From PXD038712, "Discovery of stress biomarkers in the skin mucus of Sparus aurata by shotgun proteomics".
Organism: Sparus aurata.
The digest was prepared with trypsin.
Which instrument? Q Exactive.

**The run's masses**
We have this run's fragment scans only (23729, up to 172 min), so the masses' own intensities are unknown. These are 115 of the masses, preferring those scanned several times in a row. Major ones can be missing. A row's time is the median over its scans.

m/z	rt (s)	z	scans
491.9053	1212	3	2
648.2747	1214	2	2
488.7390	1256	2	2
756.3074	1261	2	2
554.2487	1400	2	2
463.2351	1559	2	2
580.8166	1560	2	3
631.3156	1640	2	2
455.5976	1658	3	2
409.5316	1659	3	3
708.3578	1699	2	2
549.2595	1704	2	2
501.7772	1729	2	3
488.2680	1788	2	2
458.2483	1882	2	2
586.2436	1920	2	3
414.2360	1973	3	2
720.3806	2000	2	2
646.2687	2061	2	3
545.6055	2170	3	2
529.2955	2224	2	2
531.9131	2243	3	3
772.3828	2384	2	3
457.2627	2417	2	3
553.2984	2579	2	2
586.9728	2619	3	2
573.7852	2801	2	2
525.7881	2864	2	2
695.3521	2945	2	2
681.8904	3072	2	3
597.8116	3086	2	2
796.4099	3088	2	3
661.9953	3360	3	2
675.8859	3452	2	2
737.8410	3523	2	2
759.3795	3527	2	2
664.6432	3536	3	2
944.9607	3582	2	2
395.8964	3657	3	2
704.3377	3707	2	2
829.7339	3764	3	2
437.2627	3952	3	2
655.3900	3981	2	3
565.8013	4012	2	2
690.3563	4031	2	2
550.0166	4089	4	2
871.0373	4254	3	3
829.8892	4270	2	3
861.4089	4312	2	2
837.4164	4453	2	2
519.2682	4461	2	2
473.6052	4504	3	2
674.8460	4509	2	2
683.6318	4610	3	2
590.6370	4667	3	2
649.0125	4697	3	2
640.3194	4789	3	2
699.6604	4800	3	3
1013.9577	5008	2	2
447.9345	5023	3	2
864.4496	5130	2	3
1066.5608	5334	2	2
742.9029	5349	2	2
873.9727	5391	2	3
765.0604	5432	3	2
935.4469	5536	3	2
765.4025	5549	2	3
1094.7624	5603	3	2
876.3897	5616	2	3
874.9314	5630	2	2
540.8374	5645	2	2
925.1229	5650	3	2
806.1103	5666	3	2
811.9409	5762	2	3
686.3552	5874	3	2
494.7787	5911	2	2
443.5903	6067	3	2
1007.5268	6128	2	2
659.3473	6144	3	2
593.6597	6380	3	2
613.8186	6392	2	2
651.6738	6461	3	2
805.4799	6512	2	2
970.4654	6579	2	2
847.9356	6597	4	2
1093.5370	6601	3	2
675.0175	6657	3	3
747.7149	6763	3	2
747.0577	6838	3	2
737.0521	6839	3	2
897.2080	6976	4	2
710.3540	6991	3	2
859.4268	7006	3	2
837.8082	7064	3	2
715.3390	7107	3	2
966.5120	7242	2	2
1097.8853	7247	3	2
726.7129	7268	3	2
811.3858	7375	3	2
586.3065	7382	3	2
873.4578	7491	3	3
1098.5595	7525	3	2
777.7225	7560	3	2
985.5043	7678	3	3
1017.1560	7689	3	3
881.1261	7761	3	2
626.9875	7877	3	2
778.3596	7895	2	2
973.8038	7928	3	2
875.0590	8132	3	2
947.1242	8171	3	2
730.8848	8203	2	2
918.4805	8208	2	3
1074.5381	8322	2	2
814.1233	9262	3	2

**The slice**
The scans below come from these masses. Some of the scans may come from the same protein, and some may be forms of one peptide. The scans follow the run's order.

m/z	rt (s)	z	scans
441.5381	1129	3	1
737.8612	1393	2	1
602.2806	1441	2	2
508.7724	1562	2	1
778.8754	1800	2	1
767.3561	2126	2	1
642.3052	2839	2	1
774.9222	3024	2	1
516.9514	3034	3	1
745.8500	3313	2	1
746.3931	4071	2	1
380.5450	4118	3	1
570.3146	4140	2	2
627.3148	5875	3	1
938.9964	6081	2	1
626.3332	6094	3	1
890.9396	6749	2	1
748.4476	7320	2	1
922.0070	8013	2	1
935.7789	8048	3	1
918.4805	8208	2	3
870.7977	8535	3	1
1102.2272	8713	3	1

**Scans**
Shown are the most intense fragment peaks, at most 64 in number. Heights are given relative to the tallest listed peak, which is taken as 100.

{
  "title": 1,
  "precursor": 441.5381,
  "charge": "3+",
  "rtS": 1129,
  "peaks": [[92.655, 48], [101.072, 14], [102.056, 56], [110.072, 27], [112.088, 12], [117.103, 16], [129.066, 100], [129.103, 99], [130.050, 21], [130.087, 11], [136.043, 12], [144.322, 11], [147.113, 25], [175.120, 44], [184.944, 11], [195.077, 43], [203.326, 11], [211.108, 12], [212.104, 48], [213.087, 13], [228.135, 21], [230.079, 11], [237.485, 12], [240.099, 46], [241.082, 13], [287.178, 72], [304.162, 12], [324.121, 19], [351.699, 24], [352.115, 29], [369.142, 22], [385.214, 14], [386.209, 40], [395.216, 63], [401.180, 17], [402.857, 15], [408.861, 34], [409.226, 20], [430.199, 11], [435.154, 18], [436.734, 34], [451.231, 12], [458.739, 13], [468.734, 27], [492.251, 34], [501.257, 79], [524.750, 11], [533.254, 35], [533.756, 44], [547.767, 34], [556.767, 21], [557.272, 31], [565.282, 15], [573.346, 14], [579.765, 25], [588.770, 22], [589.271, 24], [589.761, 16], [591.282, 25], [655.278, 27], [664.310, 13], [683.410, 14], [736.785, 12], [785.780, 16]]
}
Ions assigned: 175.120 (y(1)+ +R), 304.162 (y(2)+ +E), 573.346 (y(4)+ +LR), 287.178 (y(4)++), 351.699 (y(5)++ +E), 395.216 (y(6)++ +S), 468.734 (y(7)++ +M(ox)), 533.254 (y(8)++ +E), 386.209 (y(6)-H2O++), 436.734 (y(7)-CH4SO++), 501.257 (y(8)-CH4SO++), 588.770 (y(9)-NH3++), 240.099 (b(2)-H2O+), 241.082 (b(2)-NH3+), 369.142 (b(3)-H2O+), 102.056 (a(1)+), 101.072 (imm Q), 112.088 (imm R-NH3), 533.756 (y(8)++ iso1), 589.271 (y(9)-NH3++ iso1)
Suggested sequence: EQEM(ox)SELRER
Probability: 99%

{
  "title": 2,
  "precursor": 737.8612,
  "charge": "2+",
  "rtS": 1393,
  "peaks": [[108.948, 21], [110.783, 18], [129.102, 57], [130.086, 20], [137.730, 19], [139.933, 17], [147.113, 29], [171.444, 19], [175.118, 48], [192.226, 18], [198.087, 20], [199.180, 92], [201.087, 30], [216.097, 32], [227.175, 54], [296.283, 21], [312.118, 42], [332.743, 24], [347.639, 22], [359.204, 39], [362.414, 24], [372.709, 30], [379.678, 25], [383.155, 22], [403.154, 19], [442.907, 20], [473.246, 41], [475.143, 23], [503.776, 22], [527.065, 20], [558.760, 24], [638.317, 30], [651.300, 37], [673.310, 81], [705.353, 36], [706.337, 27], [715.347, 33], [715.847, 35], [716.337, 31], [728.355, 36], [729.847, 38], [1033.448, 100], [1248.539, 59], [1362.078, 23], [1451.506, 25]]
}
Ions assigned: 175.118 (y(1)+ +R), 359.204 (y(3)+ +PS), 473.246 (y(4)+ +N), 716.337 (y(6)+ +QD), 1033.448 (y(9)+ +STE), 1248.539 (y(11)+ +SQ), 227.175 (b(2)+ +LL), 199.180 (a(2)+)
Suggested sequence: LLSQSTEQDNPSR
Probability: 99%

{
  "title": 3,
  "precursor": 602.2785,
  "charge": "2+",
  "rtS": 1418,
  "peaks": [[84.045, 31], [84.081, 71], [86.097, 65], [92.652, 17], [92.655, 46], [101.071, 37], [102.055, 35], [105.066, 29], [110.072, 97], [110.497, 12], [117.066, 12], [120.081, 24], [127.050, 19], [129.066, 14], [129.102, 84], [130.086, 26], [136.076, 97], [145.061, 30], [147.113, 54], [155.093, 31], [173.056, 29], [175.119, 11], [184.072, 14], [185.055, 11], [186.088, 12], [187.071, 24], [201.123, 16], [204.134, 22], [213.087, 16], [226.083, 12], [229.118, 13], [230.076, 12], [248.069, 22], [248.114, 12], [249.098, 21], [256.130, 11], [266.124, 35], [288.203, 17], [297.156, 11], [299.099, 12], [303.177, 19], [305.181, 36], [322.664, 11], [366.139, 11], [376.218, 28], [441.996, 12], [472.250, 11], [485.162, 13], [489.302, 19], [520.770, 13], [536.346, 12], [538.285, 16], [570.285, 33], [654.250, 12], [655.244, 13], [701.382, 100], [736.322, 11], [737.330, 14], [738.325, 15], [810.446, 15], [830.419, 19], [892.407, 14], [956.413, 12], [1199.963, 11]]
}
Ions assigned: 147.113 (y(1)+ +K), 204.134 (y(2)+ +G), 305.181 (y(3)+ +T), 376.218 (y(4)+ +A), 489.302 (y(5)+ +I), 701.382 (y(7)+ +PD), 830.419 (y(8)+ +E), 173.056 (b(2)+ +GD), 230.076 (b(3)+ +G), 129.102 (y(1)-H2O+), 130.086 (y(1)-NH3+), 299.099 (b(4)-H2O+), 485.162 (b(6)-H2O+), 145.061 (a(2)+), 84.045 (imm E-H2O), 84.081 (imm K-NH3), 86.097 (imm L/I), 102.055 (imm E)
Suggested sequence: GDGSGEPDIATGK
Probability: 99%

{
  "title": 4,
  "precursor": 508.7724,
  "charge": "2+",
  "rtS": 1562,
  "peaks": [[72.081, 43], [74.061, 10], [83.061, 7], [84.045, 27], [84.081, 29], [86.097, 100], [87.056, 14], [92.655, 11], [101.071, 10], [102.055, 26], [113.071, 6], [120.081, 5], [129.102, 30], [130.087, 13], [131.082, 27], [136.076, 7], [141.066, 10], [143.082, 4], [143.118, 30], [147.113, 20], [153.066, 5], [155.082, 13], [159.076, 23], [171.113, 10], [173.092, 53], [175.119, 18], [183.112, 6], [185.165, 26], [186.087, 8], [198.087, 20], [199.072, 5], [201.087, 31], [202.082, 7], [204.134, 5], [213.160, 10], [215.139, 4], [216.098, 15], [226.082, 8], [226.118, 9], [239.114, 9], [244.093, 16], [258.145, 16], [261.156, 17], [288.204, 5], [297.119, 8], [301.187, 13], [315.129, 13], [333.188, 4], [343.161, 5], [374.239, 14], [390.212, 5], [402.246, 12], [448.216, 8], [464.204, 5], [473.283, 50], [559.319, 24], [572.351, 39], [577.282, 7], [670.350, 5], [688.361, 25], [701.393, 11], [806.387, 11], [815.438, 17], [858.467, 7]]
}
Ions assigned: 147.113 (y(1)+ +K), 261.156 (y(2)+ +N), 374.239 (y(3)+ +L), 559.319 (y(5)+ +GQ), 688.361 (y(6)+ +E), 858.467 (y(8)+ +GL), 159.076 (b(2)+ +AS), 216.098 (b(3)+ +G), 129.102 (y(1)-H2O+), 130.087 (y(1)-NH3+), 670.350 (y(6)-H2O+), 141.066 (b(2)-H2O+), 198.087 (b(3)-H2O+), 131.082 (a(2)+), 258.145 (SGL internal), 297.119 (EGQ-H2O internal), 315.129 (EGQ internal), 84.045 (imm E-H2O), 84.081 (imm K-NH3), 86.097 (imm L/I), 87.056 (imm N), 101.071 (imm Q), 102.055 (imm E)
Suggested sequence: ASGLEGQLNK
Probability: 99%

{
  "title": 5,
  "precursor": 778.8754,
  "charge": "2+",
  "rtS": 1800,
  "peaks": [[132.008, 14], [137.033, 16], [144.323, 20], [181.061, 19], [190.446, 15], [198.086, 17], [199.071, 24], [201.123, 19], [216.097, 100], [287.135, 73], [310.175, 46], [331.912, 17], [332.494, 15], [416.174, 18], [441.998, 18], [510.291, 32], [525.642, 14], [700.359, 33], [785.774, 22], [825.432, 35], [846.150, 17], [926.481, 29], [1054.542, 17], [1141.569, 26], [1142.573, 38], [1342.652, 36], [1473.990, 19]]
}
Ions assigned: 310.175 (y(2)+ +YK), 510.291 (y(4)+ +TV), 825.432 (y(7)+ +SEV), 926.481 (y(8)+ +T), 1054.542 (y(9)+ +Q), 1141.569 (y(10)+ +S), 216.097 (b(2)+ +SQ), 287.135 (b(3)+ +A), 416.174 (b(4)+ +E), 198.086 (b(2)-H2O+), 199.071 (b(2)-NH3+), 201.123 (VT internal)
Suggested sequence: SQAESQTSEVTVYK
Probability: 99%

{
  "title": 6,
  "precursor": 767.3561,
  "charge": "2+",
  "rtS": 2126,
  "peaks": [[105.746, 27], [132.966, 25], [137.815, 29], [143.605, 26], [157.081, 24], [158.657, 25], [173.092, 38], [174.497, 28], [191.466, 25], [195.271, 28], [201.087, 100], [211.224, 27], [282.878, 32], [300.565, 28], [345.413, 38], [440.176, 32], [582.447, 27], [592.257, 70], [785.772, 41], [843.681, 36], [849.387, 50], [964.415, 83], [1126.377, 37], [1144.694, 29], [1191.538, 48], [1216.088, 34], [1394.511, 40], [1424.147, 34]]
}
Ions assigned: 592.257 (y(5)+), 849.387 (y(8)+ +SGI), 964.415 (y(9)+ +D), 1191.538 (y(11)+ +NL), 201.087 (b(2)+ +EA), 440.176 (b(5)-NH3+), 173.092 (a(2)+)
Suggested sequence: EAAANLDSGISDNEK
Probability: 90%

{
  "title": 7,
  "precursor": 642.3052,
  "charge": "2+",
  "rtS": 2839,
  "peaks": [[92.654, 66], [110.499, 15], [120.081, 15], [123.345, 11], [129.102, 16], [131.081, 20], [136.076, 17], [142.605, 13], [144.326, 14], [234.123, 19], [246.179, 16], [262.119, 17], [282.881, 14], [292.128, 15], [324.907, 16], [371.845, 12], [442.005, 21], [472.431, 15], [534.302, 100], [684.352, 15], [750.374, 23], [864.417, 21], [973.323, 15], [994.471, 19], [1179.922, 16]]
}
Ions assigned: 534.302 (y(4)+), 750.374 (y(6)+ +TD), 864.417 (y(7)+ +N), 994.471 (y(8)-NH3+), 131.081 (a(2)+), 120.081 (imm F), 136.076 (imm Y)
Suggested sequence: SANFNTDPYVR
Probability: 90%

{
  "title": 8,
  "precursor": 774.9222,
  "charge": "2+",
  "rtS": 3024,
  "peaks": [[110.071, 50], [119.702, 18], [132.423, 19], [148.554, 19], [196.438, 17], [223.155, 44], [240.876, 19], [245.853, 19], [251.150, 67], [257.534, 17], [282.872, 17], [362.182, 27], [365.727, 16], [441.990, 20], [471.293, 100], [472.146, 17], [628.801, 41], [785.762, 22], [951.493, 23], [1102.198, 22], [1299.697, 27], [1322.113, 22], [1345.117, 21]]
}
Ions assigned: 471.293 (y(4)+), 251.150 (b(2)+ +HL), 362.182 (b(3)-H2O+), 223.155 (a(2)+), 110.071 (imm H)
Suggested sequence: HLETAVEGLQPQVK
Probability: 60%
Alternatives: other (prob. 40%)

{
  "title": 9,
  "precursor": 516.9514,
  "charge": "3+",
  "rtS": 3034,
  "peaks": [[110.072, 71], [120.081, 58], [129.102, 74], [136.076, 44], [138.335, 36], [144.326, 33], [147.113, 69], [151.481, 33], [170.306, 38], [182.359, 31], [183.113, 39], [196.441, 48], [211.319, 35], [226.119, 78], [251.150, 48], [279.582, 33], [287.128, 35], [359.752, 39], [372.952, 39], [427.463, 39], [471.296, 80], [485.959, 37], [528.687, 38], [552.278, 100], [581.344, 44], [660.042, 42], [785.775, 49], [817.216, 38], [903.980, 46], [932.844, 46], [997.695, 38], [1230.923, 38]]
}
Ions assigned: 147.113 (y(1)+ +K), 471.296 (y(4)+ +PQV), 251.150 (b(2)+ +HL), 552.278 (b(5)+ +ETA), 129.102 (y(1)-H2O+), 110.072 (imm H)
Suggested sequence: HLETAVEGLQPQVK
Probability: 90%

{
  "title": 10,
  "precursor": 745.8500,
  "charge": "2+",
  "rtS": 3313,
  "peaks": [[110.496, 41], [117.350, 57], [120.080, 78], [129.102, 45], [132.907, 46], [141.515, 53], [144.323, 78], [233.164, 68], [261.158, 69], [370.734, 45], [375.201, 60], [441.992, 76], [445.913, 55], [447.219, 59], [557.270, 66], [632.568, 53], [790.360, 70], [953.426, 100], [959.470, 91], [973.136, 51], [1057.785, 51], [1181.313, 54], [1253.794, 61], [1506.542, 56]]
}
Ions assigned: 447.219 (y(4)+), 790.360 (y(8)+), 953.426 (y(9)+ +Y), 261.158 (b(2)+ +LF), 375.201 (b(3)+ +N), 129.102 (y(1)-H2O+), 557.270 (y(5)-H2O+), 233.164 (a(2)+), 120.080 (imm F)
Suggested sequence: LFNYYGSAQGENK
Probability: 90%

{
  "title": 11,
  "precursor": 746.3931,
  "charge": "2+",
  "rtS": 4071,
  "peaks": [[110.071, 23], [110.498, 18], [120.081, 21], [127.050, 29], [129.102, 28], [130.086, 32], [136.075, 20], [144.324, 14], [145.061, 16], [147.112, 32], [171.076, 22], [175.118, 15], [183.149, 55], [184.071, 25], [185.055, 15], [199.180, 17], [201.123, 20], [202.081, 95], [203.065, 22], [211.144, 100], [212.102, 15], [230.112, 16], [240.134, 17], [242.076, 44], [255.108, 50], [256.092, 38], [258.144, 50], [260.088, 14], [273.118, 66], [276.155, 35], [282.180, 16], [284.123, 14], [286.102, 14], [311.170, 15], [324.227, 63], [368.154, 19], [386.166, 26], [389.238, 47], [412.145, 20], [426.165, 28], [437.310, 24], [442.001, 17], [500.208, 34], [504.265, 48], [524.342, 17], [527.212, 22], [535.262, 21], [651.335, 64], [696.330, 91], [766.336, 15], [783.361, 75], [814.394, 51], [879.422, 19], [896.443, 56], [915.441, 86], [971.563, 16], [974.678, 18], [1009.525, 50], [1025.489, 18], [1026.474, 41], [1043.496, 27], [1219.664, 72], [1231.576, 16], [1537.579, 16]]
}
Ions assigned: 386.166 (y(3)+ +HTE), 500.208 (y(4)+ +N), 696.330 (y(6)+ +PV), 783.361 (y(7)+ +S), 896.443 (y(8)+ +I), 1009.525 (y(9)+ +I), 1219.664 (y(11)+ +PL), 202.081 (b(2)+ +NS), 273.118 (b(3)+ +A), 368.154 (y(3)-H2O+), 766.336 (y(7)-NH3+), 879.422 (y(8)-NH3+), 184.071 (b(2)-H2O+), 185.055 (b(2)-NH3+), 255.108 (b(3)-H2O+), 256.092 (b(3)-NH3+), 282.180 (APL internal), 311.170 (PVN internal), 324.227 (PLI internal), 437.310 (PLII internal), 524.342 (PLIIS internal), 110.071 (imm H)
Suggested sequence: NSAPLIISPVNHTE
Probability: 70%
Alternatives: NSAPLILSPVNHTE (prob. 30%)

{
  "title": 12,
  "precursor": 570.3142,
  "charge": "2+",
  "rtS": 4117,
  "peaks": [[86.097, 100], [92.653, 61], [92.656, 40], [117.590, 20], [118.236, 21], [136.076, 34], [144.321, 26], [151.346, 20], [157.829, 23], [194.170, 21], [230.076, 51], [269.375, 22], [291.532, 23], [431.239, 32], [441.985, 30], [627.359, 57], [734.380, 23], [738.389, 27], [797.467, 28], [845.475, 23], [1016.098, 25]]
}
Ions assigned: 431.239 (y(3)+ +HFK), 627.359 (y(5)+ +PV), 797.467 (y(7)+ +GL), 230.076 (b(2)+ +ND), 86.097 (imm L/I)
Suggested sequence: NDIGLPVHFK
Probability: 90%

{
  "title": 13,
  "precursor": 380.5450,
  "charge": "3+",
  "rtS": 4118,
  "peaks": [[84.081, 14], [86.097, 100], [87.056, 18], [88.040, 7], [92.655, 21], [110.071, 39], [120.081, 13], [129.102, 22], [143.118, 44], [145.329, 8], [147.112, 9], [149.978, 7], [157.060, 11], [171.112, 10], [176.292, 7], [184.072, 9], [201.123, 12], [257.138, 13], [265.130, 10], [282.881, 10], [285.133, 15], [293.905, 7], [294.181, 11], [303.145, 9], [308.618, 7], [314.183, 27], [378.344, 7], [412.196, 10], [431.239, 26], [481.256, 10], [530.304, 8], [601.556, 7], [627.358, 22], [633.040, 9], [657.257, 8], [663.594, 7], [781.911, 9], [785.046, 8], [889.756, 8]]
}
Ions assigned: 147.112 (y(1)+ +K), 294.181 (y(2)+ +F), 431.239 (y(3)+ +H), 530.304 (y(4)+ +V), 627.358 (y(5)+ +P), 314.183 (y(5)++), 129.102 (y(1)-H2O+), 87.056 (a(1)+), 143.118 (IG-CO internal), 171.112 (IG internal), 257.138 (HF-CO internal), 285.133 (HF internal), 481.256 (PVHF internal), 84.081 (imm K-NH3), 86.097 (imm L/I), 88.040 (imm D), 110.071 (imm H), 120.081 (imm F)
Suggested sequence: NDIGLPVHFK
Probability: 99%

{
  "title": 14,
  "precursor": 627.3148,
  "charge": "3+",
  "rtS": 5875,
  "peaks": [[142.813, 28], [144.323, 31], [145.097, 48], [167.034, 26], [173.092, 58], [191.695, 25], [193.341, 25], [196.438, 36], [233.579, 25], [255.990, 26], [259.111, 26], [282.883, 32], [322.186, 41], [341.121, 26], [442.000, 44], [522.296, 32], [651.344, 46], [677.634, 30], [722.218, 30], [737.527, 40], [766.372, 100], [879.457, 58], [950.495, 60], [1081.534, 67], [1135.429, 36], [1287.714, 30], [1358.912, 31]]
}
Ions assigned: 651.344 (y(5)+), 766.372 (y(6)+ +D), 879.457 (y(7)+ +L), 950.495 (y(8)+ +A)
Suggested sequence: EIVTDKEDALDFKNDK
Probability: 90%

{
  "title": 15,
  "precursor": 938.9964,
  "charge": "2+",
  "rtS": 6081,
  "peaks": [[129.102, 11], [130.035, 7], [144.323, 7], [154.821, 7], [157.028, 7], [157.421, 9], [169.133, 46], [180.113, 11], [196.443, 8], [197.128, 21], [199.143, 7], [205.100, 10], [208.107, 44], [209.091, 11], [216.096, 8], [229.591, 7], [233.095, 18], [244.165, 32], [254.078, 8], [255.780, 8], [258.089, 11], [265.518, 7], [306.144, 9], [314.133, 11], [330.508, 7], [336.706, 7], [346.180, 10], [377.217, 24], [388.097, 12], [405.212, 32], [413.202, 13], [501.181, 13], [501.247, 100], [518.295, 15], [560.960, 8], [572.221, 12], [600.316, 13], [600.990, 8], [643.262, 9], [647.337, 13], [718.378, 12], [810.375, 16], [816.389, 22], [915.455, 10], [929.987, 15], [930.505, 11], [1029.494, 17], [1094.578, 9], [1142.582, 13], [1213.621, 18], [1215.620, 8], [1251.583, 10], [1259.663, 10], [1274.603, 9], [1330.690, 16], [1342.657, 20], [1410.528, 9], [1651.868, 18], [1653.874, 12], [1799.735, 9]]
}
Ions assigned: 244.165 (y(2)+ +PK), 501.247 (y(4)+ +PC(cam)), 600.316 (y(5)+ +V), 816.389 (y(7)+ +SE), 915.455 (y(8)+ +V), 1029.494 (y(9)+ +N), 1142.582 (y(10)+ +I), 1213.621 (y(11)+ +A), 1342.657 (y(12)+ +E), 1651.868 (y(15)+ +PVL), 129.102 (y(1)-H2O+), 208.107 (b(2)-H2O+), 209.091 (b(2)-NH3+), 306.144 (b(3)-NH3+), 405.212 (b(4)-NH3+), 518.295 (b(5)-NH3+), 647.337 (b(6)-NH3+), 718.378 (b(7)-NH3+), 1259.663 (b(12)-H2O+), 929.987 (p-H2O++), 169.133 (PV-CO internal), 197.128 (PV internal), 258.089 (PC(cam) internal), 413.202 (SEVP internal)
Suggested sequence: QPPVLEAINVSEVPC(cam)PK
Probability: 99%

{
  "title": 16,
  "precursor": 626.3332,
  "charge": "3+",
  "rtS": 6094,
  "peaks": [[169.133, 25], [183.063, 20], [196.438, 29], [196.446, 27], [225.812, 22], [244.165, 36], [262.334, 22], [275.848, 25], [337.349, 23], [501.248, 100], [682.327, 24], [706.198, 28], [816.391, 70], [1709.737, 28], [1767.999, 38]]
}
The same neutral mass as scan 15, in a different charge state and at about the same time. Shared peaks include scan 15's y(2)+, y(4)+ and y(7)+.
Ions assigned: 244.165 (y(2)+ +PK), 501.248 (y(4)+ +PC(cam)), 816.391 (y(7)+ +SEV)
Suggested sequence: QPPVLEAINVSEVPC(cam)PK
Probability: 60%
Alternatives: other (prob. 40%)

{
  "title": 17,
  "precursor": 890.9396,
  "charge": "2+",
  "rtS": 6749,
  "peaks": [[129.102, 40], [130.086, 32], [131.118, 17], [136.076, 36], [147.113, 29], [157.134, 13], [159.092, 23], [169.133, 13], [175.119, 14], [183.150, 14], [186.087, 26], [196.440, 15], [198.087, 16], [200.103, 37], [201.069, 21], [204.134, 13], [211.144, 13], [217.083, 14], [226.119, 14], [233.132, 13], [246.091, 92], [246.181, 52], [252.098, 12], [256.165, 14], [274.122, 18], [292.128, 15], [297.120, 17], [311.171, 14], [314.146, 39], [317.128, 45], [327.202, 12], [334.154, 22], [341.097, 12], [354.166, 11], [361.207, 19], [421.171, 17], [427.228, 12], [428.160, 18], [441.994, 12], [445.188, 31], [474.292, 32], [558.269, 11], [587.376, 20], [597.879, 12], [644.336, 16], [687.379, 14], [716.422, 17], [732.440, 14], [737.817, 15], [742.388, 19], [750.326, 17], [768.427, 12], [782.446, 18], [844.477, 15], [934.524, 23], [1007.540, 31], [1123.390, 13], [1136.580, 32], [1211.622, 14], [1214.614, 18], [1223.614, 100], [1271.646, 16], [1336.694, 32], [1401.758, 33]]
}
Ions assigned: 147.113 (y(1)+ +K), 246.181 (y(2)+ +V), 361.207 (y(3)+ +D), 474.292 (y(4)+ +L), 587.376 (y(5)+ +L), 716.422 (y(6)+ +E), 844.477 (y(7)+ +Q), 1007.540 (y(8)+ +Y), 1136.580 (y(9)+ +E), 1223.614 (y(10)+ +S), 1336.694 (y(11)+ +L), 246.091 (b(2)+ +MN), 317.128 (b(3)+ +A), 445.188 (b(4)+ +Q), 558.269 (b(5)+ +L), 129.102 (y(1)-H2O+), 130.086 (y(1)-NH3+), 428.160 (b(4)-NH3+), 186.087 (NA internal), 200.103 (AQ internal), 217.083 (SE internal), 292.128 (YQ internal), 314.146 (NAQ internal), 421.171 (EYQ internal), 427.228 (NAQL internal), 136.076 (imm Y)
Suggested sequence: MNAQLSEYQELLDVK
Probability: 99%

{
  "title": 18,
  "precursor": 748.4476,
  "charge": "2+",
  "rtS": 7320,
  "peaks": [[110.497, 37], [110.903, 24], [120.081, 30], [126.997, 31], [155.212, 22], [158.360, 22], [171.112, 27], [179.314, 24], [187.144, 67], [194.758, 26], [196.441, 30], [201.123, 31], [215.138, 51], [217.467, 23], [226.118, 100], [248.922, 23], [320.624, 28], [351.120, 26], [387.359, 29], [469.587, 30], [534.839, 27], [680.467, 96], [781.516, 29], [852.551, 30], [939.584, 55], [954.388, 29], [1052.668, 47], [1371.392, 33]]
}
Ions assigned: 680.467 (y(6)+), 781.516 (y(7)+ +T), 852.551 (y(8)+ +A), 939.584 (y(9)+ +S), 1052.668 (y(10)+ +L), 120.081 (imm F)
Suggested sequence: AFPQLSATPPLLLK
Probability: 90%

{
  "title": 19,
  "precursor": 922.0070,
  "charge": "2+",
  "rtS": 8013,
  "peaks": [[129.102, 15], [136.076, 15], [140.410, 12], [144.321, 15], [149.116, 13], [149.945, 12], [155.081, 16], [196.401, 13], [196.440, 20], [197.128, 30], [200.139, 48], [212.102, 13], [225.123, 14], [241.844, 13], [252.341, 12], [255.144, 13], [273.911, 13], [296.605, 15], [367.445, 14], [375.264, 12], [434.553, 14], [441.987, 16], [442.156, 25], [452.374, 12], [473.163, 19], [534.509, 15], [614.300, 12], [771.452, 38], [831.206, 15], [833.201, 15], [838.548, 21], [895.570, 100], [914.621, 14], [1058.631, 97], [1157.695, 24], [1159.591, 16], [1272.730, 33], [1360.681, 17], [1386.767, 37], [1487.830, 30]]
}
Ions assigned: 838.548 (y(7)+), 895.570 (y(8)+ +G), 1058.631 (y(9)+ +Y), 1157.695 (y(10)+ +V), 1272.730 (y(11)+ +D), 1386.767 (y(12)+ +N), 1487.830 (y(13)+ +T), 200.139 (a(2)+), 155.081 (GP internal), 136.076 (imm Y)
Suggested sequence: NIQTNDVYGPINLLIR
Probability: 90%

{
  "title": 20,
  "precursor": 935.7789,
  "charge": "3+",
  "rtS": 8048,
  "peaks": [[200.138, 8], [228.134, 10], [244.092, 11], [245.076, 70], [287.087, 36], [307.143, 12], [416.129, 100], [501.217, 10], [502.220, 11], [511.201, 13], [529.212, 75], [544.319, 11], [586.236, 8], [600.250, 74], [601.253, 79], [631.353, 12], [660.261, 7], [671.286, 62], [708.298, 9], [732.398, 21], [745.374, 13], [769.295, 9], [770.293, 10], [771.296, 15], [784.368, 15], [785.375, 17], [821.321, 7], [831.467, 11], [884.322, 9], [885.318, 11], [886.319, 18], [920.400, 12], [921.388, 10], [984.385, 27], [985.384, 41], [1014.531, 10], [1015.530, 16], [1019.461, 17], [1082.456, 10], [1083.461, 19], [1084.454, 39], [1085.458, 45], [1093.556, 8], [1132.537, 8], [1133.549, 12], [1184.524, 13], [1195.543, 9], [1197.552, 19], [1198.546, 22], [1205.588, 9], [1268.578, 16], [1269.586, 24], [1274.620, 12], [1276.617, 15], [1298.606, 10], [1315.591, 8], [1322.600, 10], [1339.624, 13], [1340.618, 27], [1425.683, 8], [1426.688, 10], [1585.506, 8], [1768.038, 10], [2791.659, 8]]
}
Ions assigned: 544.319 (y(5)+), 631.353 (y(6)+ +S), 732.398 (y(7)+ +T), 831.467 (y(8)+ +V), 1093.556 (y(10)+ +DF), 745.374 (y(14)++), 244.092 (b(3)+ +GEG)
Suggested sequence: GEGAELVWDKDDPPAMDFVTSAANLR at M+1
Probability: 90%

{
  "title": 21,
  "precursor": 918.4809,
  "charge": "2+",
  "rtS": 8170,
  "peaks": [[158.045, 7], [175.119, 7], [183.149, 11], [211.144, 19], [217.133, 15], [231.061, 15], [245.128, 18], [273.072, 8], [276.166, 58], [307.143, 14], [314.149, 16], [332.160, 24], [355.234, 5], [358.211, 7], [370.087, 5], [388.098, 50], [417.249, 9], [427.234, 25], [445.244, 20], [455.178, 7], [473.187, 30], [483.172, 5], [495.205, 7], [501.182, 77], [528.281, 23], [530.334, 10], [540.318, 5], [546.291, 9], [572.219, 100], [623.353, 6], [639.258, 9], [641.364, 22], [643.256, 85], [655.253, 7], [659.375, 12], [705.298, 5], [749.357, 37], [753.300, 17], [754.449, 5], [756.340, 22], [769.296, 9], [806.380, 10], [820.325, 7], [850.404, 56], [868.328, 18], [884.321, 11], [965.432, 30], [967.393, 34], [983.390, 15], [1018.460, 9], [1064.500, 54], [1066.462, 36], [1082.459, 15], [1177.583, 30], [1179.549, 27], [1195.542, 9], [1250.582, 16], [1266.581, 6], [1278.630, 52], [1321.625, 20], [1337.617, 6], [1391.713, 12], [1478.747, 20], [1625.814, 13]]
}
Ions assigned: 175.119 (y(1)+ +R), 276.166 (y(2)+ +T), 749.357 (y(7)+), 850.404 (y(8)+ +T), 965.432 (y(9)+ +D), 1064.500 (y(10)+ +V), 1177.583 (y(11)+ +I), 1278.630 (y(12)+ +T), 1391.713 (y(13)+ +L), 1478.747 (y(14)+ +S), 1625.814 (y(15)+ +F), 211.144 (b(2)+ +IP), 358.211 (b(3)+ +F), 445.244 (b(4)+ +S), 659.375 (b(6)+ +LT), 427.234 (b(4)-H2O+), 540.318 (b(5)-H2O+), 641.364 (b(6)-H2O+), 754.449 (b(7)-H2O+), 183.149 (a(2)+), 417.249 (a(4)+), 314.149 (PFS-H2O internal), 332.160 (PFS internal), 546.291 (PFSLT internal)
Suggested sequence: IPFSLTIVDTPGFGDTR
Probability: 99%

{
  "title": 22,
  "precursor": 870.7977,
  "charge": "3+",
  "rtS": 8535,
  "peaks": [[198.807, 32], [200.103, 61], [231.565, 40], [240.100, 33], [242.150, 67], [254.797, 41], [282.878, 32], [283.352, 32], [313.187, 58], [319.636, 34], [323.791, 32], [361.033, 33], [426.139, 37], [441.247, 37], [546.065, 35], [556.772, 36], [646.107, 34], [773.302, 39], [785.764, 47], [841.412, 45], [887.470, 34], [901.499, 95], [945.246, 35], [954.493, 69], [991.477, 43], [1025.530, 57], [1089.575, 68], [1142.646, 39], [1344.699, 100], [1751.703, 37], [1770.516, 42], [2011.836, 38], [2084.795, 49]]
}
Ions assigned: 901.499 (y(8)+), 1142.646 (y(10)+ +LQ), 1344.699 (y(12)+ +SD), 242.150 (b(3)+ +AAV), 313.187 (b(4)+ +A), 441.247 (b(5)+ +Q), 841.412 (b(9)+), 954.493 (b(10)+ +L), 1025.530 (b(11)+ +A)
Suggested sequence: AAVAQSAQNLAQISDLQAQLEEALK
Probability: 90%

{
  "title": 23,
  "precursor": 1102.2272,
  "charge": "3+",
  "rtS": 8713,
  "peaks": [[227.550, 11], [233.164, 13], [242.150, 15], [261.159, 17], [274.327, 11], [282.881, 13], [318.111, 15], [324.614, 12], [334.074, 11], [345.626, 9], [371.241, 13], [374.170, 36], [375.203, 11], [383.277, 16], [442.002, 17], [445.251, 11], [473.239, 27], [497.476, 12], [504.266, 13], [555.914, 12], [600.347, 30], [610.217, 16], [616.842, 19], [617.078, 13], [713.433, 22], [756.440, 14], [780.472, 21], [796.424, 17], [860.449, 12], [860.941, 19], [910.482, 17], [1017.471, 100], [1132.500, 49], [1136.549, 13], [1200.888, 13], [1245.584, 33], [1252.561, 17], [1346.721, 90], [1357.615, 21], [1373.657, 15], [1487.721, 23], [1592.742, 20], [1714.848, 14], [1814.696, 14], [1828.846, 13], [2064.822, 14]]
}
Ions assigned: 504.266 (y(4)+), 1017.471 (y(9)+), 1132.500 (y(10)+ +D), 1245.584 (y(11)+ +I), 1714.848 (y(15)+), 383.277 (b(3)+ +LLR), 616.842 (b(11)++), 1346.721 (b(12)+ +N), 860.449 (b(15)++ +PFE), 374.170 (PFE internal), 375.203 (FNL internal), 473.239 (PFEV internal)
Suggested sequence: LLRPGASYFNLNPFEVLQIDPEATDDELK
Probability: 90%

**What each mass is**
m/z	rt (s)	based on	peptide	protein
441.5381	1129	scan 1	EQEM(ox)SELRER	LMNB2
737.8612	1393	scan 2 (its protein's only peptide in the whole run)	LLSQSTEQDNPSR	MIB2 (rests on one peptide)
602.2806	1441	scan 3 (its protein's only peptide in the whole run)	GDGSGEPDIATGK	pargl (rests on one peptide)
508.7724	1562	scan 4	ASGLEGQLNK	LMNB2
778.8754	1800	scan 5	SQAESQTSEVTVYK	Uncharacterized LOC115571939 (A0A671WYR0)
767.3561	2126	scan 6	EAAANLDSGISDNEK	Trichohyalin-like (A0A671TIU8)
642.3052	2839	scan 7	SANFNTDPYVR	AGO2
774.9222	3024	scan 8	HLETAVEGLQPQVK (uncertain)	Uncharacterized LOC115571939 (A0A671WYR0), if the peptide is right
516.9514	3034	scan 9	HLETAVEGLQPQVK	Uncharacterized LOC115571939 (A0A671WYR0)
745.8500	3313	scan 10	LFNYYGSAQGENK	MYO18A
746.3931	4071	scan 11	NSAPLIISPVNHTE (I or L uncertain)	E3 ubiquitin-protein ligase TRIM39-like (A0A671VTH4)
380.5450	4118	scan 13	NDIGLPVHFK	Uncharacterized LOC115571939 (A0A671WYR0)
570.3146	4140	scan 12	NDIGLPVHFK	Uncharacterized LOC115571939 (A0A671WYR0)
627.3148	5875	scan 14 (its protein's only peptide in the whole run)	EIVTDKEDALDFKNDK	cdk13 (rests on one peptide)
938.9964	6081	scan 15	QPPVLEAINVSEVPC(cam)PK	Uncharacterized LOC115571939 (A0A671WYR0)
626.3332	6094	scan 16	QPPVLEAINVSEVPC(cam)PK (uncertain)	Uncharacterized LOC115571939 (A0A671WYR0), if the peptide is right
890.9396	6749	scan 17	MNAQLSEYQELLDVK	LMNB2
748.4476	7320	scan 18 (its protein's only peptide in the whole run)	AFPQLSATPPLLLK	Uncharacterized LOC115589785 (A0A671TPH1) (rests on one peptide)
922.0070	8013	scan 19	NIQTNDVYGPINLLIR	DENND4C
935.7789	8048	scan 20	GEGAELVWDKDDPPAMDFVTSAANLR at M+1	UBA2
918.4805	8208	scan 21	IPFSLTIVDTPGFGDTR	Uncharacterized LOC115571939 (A0A671WYR0)
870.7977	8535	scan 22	AAVAQSAQNLAQISDLQAQLEEALK	MYO18A
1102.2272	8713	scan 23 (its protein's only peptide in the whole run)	LLRPGASYFNLNPFEVLQIDPEATDDELK	DNAJC8 (rests on one peptide)

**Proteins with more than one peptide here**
- Scans 1, 4 and 17: 3 peptides of Lamin B2 (LMNB2, A0A671Y0Q6). These scans cover residues 132-141 and 340-364 of its 574 residues.
- Scans 5, 9, 12, 13, 15 and 21: 5 peptides of Uncharacterized LOC115571939 (LOC115571939, A0A671WYR0). These scans cover residues 802-815, 824-840, 913-939 and 1007-1020 of its 1270 residues. Scans 8 and 16 may belong here too.
- Scans 10 and 22: 2 peptides of Myosin XVIIIA (MYO18A, A0A671WV74). These scans cover residues 903-915 and 1716-1740 of its 2446 residues.